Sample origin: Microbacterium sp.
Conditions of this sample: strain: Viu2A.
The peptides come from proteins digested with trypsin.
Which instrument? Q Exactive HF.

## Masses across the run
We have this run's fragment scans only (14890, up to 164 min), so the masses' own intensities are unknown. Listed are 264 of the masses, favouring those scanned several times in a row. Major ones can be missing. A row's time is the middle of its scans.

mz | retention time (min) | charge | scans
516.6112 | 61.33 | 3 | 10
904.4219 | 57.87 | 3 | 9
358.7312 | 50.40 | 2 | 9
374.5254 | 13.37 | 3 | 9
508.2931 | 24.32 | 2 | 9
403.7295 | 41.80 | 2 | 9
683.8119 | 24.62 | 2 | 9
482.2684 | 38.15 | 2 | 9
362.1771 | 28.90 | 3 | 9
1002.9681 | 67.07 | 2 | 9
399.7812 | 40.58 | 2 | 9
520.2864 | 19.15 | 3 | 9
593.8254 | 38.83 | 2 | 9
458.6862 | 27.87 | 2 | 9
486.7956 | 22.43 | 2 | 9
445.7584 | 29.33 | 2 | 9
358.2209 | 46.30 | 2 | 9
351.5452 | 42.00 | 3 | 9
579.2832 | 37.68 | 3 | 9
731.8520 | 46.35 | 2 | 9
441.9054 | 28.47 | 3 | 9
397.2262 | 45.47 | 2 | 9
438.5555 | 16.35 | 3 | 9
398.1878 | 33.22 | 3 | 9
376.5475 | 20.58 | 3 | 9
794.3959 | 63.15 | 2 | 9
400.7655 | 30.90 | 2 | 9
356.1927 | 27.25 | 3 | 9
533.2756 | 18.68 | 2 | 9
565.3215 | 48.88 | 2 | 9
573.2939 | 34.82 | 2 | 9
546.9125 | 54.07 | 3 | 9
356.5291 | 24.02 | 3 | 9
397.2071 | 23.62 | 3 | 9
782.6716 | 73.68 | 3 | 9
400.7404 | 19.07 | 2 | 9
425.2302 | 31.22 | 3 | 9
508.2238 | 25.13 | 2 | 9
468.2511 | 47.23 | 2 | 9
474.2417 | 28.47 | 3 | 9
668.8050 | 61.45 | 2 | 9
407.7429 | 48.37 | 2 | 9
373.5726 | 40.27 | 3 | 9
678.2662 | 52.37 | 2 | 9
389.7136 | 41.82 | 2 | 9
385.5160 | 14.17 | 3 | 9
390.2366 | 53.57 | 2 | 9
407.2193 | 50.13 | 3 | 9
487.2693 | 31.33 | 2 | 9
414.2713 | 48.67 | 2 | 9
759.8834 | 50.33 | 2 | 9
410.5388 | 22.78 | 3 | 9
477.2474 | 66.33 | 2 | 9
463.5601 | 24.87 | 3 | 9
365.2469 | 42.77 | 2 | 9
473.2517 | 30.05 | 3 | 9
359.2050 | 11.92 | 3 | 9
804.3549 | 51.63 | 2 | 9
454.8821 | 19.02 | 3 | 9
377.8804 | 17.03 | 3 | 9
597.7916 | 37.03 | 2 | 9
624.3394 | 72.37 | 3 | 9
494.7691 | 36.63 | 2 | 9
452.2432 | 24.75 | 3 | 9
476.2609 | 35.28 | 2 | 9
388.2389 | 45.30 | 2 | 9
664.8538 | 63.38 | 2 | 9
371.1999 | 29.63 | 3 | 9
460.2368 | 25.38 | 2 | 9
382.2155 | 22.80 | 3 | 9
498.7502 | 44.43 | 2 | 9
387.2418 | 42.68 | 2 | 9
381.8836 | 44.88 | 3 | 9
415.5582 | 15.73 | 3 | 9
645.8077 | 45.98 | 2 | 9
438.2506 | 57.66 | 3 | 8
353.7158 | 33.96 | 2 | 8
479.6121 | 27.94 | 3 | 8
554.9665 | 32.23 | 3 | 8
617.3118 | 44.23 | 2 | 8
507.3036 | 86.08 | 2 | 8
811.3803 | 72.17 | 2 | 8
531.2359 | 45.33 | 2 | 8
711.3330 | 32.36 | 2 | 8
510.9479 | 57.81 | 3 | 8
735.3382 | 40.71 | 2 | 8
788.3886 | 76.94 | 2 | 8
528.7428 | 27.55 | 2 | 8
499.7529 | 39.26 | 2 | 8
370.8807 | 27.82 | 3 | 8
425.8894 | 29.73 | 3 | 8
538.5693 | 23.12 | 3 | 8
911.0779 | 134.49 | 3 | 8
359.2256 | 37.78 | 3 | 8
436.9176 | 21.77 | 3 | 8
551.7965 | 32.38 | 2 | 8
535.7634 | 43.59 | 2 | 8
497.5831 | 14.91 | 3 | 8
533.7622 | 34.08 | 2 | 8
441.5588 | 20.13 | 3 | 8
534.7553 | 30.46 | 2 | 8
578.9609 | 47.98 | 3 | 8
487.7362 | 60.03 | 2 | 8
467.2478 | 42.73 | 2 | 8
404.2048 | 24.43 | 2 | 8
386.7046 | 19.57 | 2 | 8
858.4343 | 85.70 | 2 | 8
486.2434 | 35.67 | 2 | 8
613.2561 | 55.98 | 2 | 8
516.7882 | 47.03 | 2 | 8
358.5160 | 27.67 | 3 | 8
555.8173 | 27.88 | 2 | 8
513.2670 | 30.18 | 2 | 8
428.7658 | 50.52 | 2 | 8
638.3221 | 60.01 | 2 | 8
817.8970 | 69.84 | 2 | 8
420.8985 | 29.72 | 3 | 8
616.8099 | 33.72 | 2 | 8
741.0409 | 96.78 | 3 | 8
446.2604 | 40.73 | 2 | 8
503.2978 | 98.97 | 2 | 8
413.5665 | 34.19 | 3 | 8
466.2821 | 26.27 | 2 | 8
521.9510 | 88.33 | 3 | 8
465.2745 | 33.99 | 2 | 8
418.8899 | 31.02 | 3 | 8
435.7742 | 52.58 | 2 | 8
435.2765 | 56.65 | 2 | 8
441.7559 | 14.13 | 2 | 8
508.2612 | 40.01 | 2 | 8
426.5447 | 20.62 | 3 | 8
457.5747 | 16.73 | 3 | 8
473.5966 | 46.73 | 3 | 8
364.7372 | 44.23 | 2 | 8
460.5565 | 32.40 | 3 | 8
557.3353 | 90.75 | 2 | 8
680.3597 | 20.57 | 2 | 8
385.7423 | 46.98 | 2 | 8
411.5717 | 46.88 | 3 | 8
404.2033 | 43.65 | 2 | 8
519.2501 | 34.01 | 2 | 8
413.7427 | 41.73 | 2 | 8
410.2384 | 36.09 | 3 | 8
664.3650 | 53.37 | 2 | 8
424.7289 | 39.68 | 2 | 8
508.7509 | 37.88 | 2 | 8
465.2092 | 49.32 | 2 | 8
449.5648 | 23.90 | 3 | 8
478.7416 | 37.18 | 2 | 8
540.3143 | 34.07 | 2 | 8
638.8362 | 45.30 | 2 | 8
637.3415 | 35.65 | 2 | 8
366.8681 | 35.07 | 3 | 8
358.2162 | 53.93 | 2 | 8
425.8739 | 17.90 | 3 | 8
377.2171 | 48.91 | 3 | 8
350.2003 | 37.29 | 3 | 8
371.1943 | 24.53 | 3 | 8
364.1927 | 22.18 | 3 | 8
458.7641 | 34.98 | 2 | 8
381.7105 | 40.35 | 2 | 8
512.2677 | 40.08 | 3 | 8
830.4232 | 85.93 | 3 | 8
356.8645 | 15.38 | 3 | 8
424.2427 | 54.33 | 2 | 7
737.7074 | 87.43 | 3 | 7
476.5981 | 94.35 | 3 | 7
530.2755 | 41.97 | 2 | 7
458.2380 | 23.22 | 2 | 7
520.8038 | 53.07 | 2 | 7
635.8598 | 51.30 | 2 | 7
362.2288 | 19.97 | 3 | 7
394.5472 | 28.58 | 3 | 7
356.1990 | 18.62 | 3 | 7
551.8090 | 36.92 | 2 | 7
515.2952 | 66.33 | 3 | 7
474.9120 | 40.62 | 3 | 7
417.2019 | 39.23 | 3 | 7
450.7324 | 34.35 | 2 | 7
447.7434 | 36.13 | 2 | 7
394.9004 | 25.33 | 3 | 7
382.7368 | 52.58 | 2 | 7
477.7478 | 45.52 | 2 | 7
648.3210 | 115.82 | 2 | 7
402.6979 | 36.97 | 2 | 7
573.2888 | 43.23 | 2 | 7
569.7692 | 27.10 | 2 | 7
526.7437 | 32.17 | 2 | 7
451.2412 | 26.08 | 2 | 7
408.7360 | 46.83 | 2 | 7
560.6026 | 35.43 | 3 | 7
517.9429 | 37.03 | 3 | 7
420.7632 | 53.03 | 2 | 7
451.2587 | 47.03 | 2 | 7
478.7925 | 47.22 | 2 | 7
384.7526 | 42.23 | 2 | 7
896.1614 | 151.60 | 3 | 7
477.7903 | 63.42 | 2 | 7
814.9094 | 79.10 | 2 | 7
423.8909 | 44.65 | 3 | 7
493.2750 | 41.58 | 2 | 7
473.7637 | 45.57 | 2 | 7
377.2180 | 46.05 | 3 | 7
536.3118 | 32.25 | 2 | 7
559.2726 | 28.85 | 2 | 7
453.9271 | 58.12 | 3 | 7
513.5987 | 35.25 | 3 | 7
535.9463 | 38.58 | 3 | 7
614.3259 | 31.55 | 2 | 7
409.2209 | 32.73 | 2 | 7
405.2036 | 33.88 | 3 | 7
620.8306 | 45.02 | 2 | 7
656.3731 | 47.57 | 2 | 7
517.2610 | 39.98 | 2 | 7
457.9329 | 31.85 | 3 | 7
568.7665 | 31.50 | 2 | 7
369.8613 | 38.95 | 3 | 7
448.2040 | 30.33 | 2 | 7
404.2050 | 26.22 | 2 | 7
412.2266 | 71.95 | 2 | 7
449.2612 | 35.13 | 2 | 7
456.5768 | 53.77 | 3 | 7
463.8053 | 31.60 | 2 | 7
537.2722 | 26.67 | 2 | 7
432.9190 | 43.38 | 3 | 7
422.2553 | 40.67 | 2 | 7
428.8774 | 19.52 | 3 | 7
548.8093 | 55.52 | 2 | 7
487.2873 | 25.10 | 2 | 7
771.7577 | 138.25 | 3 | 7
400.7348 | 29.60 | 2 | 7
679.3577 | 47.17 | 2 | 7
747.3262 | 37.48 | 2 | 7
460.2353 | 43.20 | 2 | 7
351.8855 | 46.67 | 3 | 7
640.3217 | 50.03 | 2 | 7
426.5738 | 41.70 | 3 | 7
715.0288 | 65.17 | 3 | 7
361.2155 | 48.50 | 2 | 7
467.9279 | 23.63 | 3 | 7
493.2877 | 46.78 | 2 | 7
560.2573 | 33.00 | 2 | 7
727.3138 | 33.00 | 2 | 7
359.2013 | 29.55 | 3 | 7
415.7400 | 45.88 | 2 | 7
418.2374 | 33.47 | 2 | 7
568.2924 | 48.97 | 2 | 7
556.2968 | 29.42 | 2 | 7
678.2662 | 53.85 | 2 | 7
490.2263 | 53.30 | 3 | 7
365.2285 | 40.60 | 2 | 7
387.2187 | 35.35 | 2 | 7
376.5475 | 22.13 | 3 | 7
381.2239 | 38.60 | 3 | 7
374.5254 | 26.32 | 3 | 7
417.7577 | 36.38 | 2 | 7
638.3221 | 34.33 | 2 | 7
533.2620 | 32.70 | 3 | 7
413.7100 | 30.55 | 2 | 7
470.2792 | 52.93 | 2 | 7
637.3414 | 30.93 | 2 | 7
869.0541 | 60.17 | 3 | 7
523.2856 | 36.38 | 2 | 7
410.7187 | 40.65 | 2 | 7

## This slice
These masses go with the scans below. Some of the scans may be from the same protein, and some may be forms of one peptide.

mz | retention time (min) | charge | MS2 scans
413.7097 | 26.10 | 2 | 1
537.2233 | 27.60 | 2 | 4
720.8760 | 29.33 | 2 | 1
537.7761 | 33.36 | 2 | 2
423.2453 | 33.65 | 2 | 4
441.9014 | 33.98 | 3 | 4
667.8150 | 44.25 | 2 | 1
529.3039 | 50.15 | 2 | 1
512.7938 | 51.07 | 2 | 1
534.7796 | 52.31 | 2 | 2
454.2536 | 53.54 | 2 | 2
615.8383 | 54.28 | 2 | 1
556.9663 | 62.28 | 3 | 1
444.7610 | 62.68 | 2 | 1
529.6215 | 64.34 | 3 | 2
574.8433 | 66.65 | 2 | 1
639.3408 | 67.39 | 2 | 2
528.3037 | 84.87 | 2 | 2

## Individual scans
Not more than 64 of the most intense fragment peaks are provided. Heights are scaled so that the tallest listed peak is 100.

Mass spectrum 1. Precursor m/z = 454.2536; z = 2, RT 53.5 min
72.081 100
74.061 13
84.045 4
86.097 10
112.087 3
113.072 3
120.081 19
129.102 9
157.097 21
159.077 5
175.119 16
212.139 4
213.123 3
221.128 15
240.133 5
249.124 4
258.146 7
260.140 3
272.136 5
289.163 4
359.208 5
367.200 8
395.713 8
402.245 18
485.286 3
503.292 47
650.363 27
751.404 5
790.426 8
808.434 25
Match: VGTFTLNR
Reliability: almost certain, 99%
Protein: Catalase (NMQ05_17620, A0ACD4B5A3, Microbacterium maritypicum)
Fragment matches: Imm-V (72.081) | Imm-T (74.061) | Imm-L/I (86.097) | Imm-R-NH3 (112.087) | Imm-F (120.081) | a2 (129.102) | b2 (157.097) | int GT (159.077) | y1 (175.119) | int TF-CO (221.128) | b3-H2O (240.133) | int TF (249.124) | b3 (258.146) | y2-NH3 (272.136) | y2 (289.163) | y6-H2O++ (367.200) | y7-H2O++ (395.713) | y3 (402.245) | y4-H2O (485.286) | y4 (503.292) | y5 (650.363) | y6 (751.404) | y7-H2O (790.426) | y7 (808.434)

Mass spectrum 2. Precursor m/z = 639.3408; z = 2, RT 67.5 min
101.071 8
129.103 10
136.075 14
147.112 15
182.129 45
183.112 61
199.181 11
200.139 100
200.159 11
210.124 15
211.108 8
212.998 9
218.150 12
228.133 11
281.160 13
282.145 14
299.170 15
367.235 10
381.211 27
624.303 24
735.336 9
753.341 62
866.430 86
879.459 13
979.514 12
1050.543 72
Match: QVALLEQDYAK
Reliability: almost certain, 99%
Protein: Translation elongation factor Ts (tsf, A0ACD4B1G6, Microbacterium maritypicum)
Fragment matches: a1 (101.071) | y1-H2O (129.103) | Imm-Y (136.075) | y1 (147.112) | a2 (200.139) | b2-H2O (210.124) | b2-NH3 (211.108) | y2 (218.150) | b2 (228.133) | b3-H2O (281.160) | b3-NH3 (282.145) | b3 (299.170) | y3 (381.211) | y5 (624.303) | y6-H2O (735.336) | y6 (753.341) | y7 (866.430) | b8-H2O (879.459) | y8 (979.514) | y9 (1050.543)

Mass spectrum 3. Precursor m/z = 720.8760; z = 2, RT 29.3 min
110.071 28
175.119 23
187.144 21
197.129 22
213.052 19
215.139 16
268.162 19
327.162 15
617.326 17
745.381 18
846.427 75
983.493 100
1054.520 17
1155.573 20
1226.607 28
Match: ITATAHTQIEAER
Reliability: almost certain, 99%
Protein: F0F1 ATP synthase subunit B (NMQ05_10740, A0ACD4B1V9, Microbacterium maritypicum)
Fragment matches: Imm-H (110.071) | y1 (175.119) | a2 (187.144) | b2-H2O (197.129) | b2 (215.139) | b3-H2O (268.162) | y5 (617.326) | y6 (745.381) | y7 (846.427) | y8 (983.493) | y9 (1054.520) | y10 (1155.573) | y11 (1226.607)

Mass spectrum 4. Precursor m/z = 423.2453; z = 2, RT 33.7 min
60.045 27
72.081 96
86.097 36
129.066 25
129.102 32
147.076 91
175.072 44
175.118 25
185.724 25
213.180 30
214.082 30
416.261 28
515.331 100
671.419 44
Match: SSGVVQIR
Reliability: almost certain, 99%
Protein: Hypoxanthine phosphoribosyltransferase (hpt, A0ACD4B724, Microbacterium maritypicum)
Fragment matches: a1 (60.045) | Imm-V (72.081) | Imm-L/I (86.097) | a2 (147.076) | b2 (175.072) | y1 (175.118) | b3-H2O (214.082) | y3 (416.261) | y4 (515.331) | y6 (671.419)

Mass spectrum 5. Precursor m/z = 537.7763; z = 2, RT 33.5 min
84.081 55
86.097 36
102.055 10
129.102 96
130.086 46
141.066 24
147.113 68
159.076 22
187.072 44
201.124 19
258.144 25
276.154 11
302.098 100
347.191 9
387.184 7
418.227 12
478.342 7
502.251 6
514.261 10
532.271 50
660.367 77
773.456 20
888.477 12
Match: ADDIKNAAEK
Reliability: almost certain, 99%
Protein: CsbD family protein (NMQ05_15320, A0ACD4B4J5, Microbacterium maritypicum)
Fragment matches: Imm-K-NH3 (84.081) | Imm-L/I (86.097) | Imm-E (102.055) | y1-H2O (129.102) | y1-NH3 (130.086) | y1 (147.113) | a2 (159.076) | b2 (187.072) | y2-H2O (258.144) | y2 (276.154) | b3 (302.098) | y3 (347.191) | y4 (418.227) | y9++ (502.251) | y5-H2O (514.261) | y5 (532.271) | y6 (660.367) | y7 (773.456) | y8 (888.477)

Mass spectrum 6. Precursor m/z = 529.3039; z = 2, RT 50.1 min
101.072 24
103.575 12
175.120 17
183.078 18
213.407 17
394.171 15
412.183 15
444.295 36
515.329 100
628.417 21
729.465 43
Match: EAQTIAAVVR
Reliability: almost certain, 99%
Protein: Chromosome segregation protein SMC (smc, A0ACD4B1L5, Microbacterium maritypicum)
Fragment matches: Imm-Q (101.072) | y1 (175.120) | b2-H2O (183.078) | b4-H2O (412.183) | y4 (444.295) | y5 (515.329) | y6 (628.417) | y7 (729.465)

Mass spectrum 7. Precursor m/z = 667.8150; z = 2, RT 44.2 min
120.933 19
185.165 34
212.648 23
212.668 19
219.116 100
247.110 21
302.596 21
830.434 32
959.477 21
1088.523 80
Match: M(ox)VEEAEVVEGAR
Reliability: highly likely, 90%
Protein: UDP-N-acetylmuramoylalanine--D-glutamate ligase (murD, A0AAJ5VDN7, Microbacterium maritypicum)
Fragment matches: a2 (219.116) | b2 (247.110) | y8 (830.434) | y9 (959.477) | y10 (1088.523)

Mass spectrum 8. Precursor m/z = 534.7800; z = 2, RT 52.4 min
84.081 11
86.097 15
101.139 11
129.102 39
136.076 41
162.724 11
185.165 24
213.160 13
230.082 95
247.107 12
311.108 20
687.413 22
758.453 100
Match: YM(ox)ASAVAALR
Reliability: about even, 60%
Competing matches: another sequence or form [about even, 40%]
Protein: [acyl-carrier-protein] S-malonyltransferase (MLI01_20040, A0A4Y4B8K9, Microbacterium maritypicum), if the peptide is right
Fragment matches: Imm-L/I (86.097) | Imm-Y (136.076) | b2-CH4SO (247.107) | b2 (311.108) | y7 (687.413) | y8 (758.453)

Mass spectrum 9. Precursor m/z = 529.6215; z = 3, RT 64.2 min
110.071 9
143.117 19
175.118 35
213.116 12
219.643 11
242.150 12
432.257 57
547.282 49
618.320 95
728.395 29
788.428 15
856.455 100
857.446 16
Match: LRSEIEAGIADGSIR
Reliability: almost certain, 99%
Protein: Low specificity L-threonine aldolase (PWF71_14055, A0AAJ5VA00, Microbacterium maritypicum)
Fragment matches: y1 (175.118) | int AGI (242.150) | y4 (432.257) | y5 (547.282) | y6 (618.320) | b6 (728.395) | y8 (788.428) | b8 (856.455)

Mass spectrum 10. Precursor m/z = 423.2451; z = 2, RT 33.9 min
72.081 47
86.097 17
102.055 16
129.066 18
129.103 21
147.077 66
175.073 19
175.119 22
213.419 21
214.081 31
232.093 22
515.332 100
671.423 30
The same precursor as scan 4 and at about the same time. Shared peaks include that scan's b2, y1, y4 and y6.
Match: SSGVVQIR
Reliability: almost certain, 98%
Protein: Hypoxanthine phosphoribosyltransferase (hpt, A0ACD4B724, Microbacterium maritypicum)
Fragment matches: Imm-V (72.081) | Imm-L/I (86.097) | a2 (147.077) | b2 (175.073) | y1 (175.119) | b3-H2O (214.081) | b3 (232.093) | y4 (515.332) | y6 (671.423)

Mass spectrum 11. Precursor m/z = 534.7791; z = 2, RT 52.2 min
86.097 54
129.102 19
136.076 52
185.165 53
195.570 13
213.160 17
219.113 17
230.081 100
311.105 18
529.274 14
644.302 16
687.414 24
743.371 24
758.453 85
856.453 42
Match: YM(ox)ASAVAALR
Reliability: about even, 60%
Competing matches: another sequence or form [about even, 40%]
Protein: [acyl-carrier-protein] S-malonyltransferase (MLI01_20040, A0A4Y4B8K9, Microbacterium maritypicum), if the peptide is right
Fragment matches: Imm-L/I (86.097) | Imm-Y (136.076) | b2 (311.105) | y7 (687.414) | y8 (758.453)

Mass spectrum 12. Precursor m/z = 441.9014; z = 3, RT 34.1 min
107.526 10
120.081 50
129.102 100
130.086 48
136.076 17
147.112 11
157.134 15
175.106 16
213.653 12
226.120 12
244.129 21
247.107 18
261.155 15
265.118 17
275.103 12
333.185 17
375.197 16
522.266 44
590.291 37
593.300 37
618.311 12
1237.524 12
Match: TTDKATLAFNNK
Reliability: almost certain, 99%
Protein: ABC transporter substrate-binding protein (F6W70_06190, A0AAD3ZZX5, Microbacterium maritypicum)
Fragment matches: Imm-F (120.081) | y1-H2O (129.102) | y1-NH3 (130.086) | y1 (147.112) | a2 (175.106) | y2-NH3 (244.129) | y2 (261.155) | y3 (375.197) | y4 (522.266) | y5 (593.300) | b6 (618.311)

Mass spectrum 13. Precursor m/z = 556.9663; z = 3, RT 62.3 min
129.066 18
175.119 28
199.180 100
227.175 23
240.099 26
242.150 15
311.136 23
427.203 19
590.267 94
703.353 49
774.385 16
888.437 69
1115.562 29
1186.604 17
Match: ILQQAGAVNAIYHDR
Reliability: almost certain, 99%
Protein: DUF1254 domain-containing protein (PWF71_12970, A0AAJ5V773, Microbacterium maritypicum)
Fragment matches: int AG (129.066) | y1 (175.119) | a2 (199.180) | b2 (227.175) | int LQ (242.150) | y3 (427.203) | y4 (590.267) | y5 (703.353) | y6 (774.385) | y7 (888.437) | y10 (1115.562) | y11 (1186.604)

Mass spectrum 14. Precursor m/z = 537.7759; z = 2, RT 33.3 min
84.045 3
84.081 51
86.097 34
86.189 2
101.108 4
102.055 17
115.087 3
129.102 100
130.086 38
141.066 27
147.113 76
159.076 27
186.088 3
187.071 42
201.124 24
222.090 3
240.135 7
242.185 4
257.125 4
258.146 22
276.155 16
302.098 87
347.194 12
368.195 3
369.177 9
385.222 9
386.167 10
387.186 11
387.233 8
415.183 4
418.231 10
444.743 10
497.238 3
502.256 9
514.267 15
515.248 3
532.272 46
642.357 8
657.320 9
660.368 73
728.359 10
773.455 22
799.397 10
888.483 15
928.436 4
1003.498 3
The same precursor as scan 5 and at about the same time. Recurring here: scan 5's y2, y3, y4, y5, y6, y7, y8 and y9++.
Match: ADDIKNAAEK
Reliability: almost certain, 99%
Protein: CsbD family protein (NMQ05_15320, A0ACD4B4J5, Microbacterium maritypicum)
Fragment matches: Imm-E-H2O (84.045) | Imm-K-NH3 (84.081) | Imm-L/I (86.097) | Imm-K (101.108) | Imm-E (102.055) | y1-H2O (129.102) | y1-NH3 (130.086) | y1 (147.113) | a2 (159.076) | int NA (186.088) | b2 (187.071) | int IK (242.185) | int NAA (257.125) | y2-H2O (258.146) | y2 (276.155) | b3 (302.098) | y3 (347.194) | int KNAA (385.222) | int NAAE (386.167) | a4 (387.186) | y7++ (387.233) | b4 (415.183) | y4 (418.231) | y8++ (444.743) | y9++ (502.256) | y5-H2O (514.267) | y5-NH3 (515.248) | y5 (532.272) | y6-H2O (642.357) | b6 (657.320) | y6 (660.368) | b7 (728.359) | y7 (773.455) | b8 (799.397) | y8 (888.483) | b9 (928.436) | y9 (1003.498)

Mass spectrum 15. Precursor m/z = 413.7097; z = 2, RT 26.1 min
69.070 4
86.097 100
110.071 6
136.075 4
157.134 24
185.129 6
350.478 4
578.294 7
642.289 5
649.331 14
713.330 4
Match: IAGSM(ox)GFK
Reliability: highly likely, 90%
Protein: Elongation factor G (fusA, A0A4Y4B0X9, Microbacterium maritypicum)
Fragment matches: Imm-L/I (86.097) | a2 (157.134) | b2 (185.129) | y6-CH4SO (578.294) | y6 (642.289) | y7-CH4SO (649.331) | y7 (713.330)

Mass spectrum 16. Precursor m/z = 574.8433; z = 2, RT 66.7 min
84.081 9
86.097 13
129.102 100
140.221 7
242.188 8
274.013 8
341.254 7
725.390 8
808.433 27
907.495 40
Match: IKVGTFTLNR
Reliability: about even, 60%
Competing matches: another sequence or form [about even, 40%]
Protein: Catalase (NMQ05_17620, A0ACD4B5A3, Microbacterium maritypicum), if the peptide is right
Fragment matches: Imm-K-NH3 (84.081) | Imm-L/I (86.097) | b2 (242.188) | b3 (341.254) | y7 (808.433) | y8 (907.495)

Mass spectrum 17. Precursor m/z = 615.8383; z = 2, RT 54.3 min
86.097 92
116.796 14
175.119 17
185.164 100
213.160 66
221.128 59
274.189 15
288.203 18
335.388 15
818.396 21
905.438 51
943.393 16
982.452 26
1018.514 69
Match: LVLSDQAETVR
Reliability: almost certain, 99%
Protein: Chromosome segregation protein SMC (smc, A0ACD4B1L5, Microbacterium maritypicum)
Fragment matches: Imm-L/I (86.097) | y1 (175.119) | a2 (185.164) | b2 (213.160) | y2 (274.189) | y7 (818.396) | y8 (905.438) | y9 (1018.514)

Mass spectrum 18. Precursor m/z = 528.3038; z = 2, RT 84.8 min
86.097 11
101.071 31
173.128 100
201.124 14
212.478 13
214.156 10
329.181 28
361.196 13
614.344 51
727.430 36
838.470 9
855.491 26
Match: SIQIGPVWR
Reliability: almost certain, 99%
Protein: Histidine--tRNA ligase (hisS, A0A4Y4BCP7, Microbacterium maritypicum)
Fragment matches: Imm-L/I (86.097) | Imm-Q (101.071) | a2 (173.128) | b2 (201.124) | b3 (329.181) | y2 (361.196) | y5 (614.344) | y6 (727.430) | y7-NH3 (838.470) | y7 (855.491)

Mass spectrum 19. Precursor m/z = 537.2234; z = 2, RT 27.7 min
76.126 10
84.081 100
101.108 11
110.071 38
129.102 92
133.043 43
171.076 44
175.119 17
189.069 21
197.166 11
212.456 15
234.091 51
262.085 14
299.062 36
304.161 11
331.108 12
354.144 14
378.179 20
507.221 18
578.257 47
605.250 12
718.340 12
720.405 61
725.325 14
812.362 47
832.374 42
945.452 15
Match: C(cam)TSFAEC(cam)AK
Reliability: almost certain, 99%
Protein: ABC transporter substrate-binding protein (PWF71_04510, A0AAJ5VCV5, Microbacterium maritypicum)
Fragment matches: Imm-K-NH3 (84.081) | Imm-K (101.108) | y1-H2O (129.102) | a1 (133.043) | a2 (234.091) | b2 (262.085) | b3-H2O (331.108) | y3 (378.179) | y4 (507.221) | y5 (578.257) | y6 (725.325) | y7 (812.362)

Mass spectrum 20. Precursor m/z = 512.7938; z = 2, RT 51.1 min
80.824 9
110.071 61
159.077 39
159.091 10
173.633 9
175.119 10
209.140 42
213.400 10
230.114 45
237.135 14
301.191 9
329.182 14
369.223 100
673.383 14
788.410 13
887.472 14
Match: TGAVVLDPPR
Reliability: almost certain, 99%
Protein: Class I SAM-dependent RNA methyltransferase (F6W70_15270, A0AAD3X3B6, Microbacterium maritypicum)
Fragment matches: b2 (159.077) | y1 (175.119) | b3 (230.114) | b4 (329.182) | y3 (369.223)

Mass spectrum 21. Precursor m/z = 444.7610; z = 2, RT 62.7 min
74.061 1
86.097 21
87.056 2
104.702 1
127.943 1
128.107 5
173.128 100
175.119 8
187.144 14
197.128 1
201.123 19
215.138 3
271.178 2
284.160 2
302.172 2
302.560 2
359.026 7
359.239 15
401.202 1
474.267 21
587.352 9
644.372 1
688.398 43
Match: SITIDAIR
Reliability: almost certain, 98%
Protein: Catalase (NMQ05_17620, A0ACD4B5A3, Microbacterium maritypicum)
Fragment matches: Imm-T (74.061) | Imm-L/I (86.097) | a2 (173.128) | y1 (175.119) | int IT-CO (187.144) | int IT-H2O (197.128) | b2 (201.123) | int IT (215.138) | y2-NH3 (271.178) | b3-H2O (284.160) | b3 (302.172) | y3 (359.239) | int TIDA (401.202) | y4 (474.267) | y5 (587.352) | y6 (688.398)

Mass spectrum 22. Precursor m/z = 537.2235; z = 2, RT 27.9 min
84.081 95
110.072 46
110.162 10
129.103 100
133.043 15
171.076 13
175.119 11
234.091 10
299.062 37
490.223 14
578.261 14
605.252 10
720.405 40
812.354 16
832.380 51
Match: C(cam)TSFAEC(cam)AK
Reliability: highly likely, 90%
Protein: ABC transporter substrate-binding protein (PWF71_04510, A0AAJ5VCV5, Microbacterium maritypicum)
Fragment matches: Imm-K-NH3 (84.081) | y1-H2O (129.103) | a1 (133.043) | a2 (234.091) | y5 (578.261) | y7 (812.354)

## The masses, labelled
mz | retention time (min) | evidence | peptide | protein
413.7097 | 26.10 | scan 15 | IAGSM(ox)GFK | fusA
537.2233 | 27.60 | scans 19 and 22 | C(cam)TSFAEC(cam)AK | ABC transporter substrate-binding protein (A0AAJ5VCV5)
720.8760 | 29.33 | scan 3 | ITATAHTQIEAER | F0F1 ATP synthase subunit B (A0ACD4B1V9)
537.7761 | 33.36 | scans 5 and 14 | ADDIKNAAEK | CsbD family protein (A0ACD4B4J5)
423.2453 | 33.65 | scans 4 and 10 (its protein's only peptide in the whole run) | SSGVVQIR | hpt (rests on one peptide)
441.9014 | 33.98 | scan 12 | TTDKATLAFNNK | ABC transporter substrate-binding protein (A0AAD3ZZX5)
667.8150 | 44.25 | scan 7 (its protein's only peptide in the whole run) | M(ox)VEEAEVVEGAR | murD (rests on one peptide)
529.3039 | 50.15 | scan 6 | EAQTIAAVVR | smc
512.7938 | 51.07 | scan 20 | TGAVVLDPPR | Class I SAM-dependent RNA methyltransferase (A0AAD3X3B6)
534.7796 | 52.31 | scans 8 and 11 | YM(ox)ASAVAALR (uncertain) | [acyl-carrier-protein] S-malonyltransferase (A0A4Y4B8K9), if the peptide is right
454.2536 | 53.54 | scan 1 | VGTFTLNR | Catalase (A0ACD4B5A3)
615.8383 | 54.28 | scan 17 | LVLSDQAETVR | smc
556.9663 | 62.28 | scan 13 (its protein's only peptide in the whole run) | ILQQAGAVNAIYHDR | DUF1254 domain-containing protein (A0AAJ5V773) (rests on one peptide)
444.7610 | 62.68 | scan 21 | SITIDAIR | Catalase (A0ACD4B5A3)
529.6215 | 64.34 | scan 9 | LRSEIEAGIADGSIR | Low specificity L-threonine aldolase (A0AAJ5VA00)
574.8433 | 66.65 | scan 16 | IKVGTFTLNR (uncertain) | Catalase (A0ACD4B5A3), if the peptide is right
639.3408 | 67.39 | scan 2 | QVALLEQDYAK | tsf
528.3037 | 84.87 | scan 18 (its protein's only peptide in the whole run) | SIQIGPVWR | hisS (rests on one peptide)

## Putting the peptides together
- Scans 1 and 21: 2 peptides of Catalase (NMQ05_17620, A0ACD4B5A3, Microbacterium maritypicum). These scans cover residues 291-298 and 454-461 of its 483 residues. Scan 16 may belong here too.
- Scans 6 and 17: 2 peptides of Chromosome segregation protein SMC (smc, A0ACD4B1L5, Microbacterium maritypicum). These scans cover residues 214-223 and 256-266 of its 1182 residues.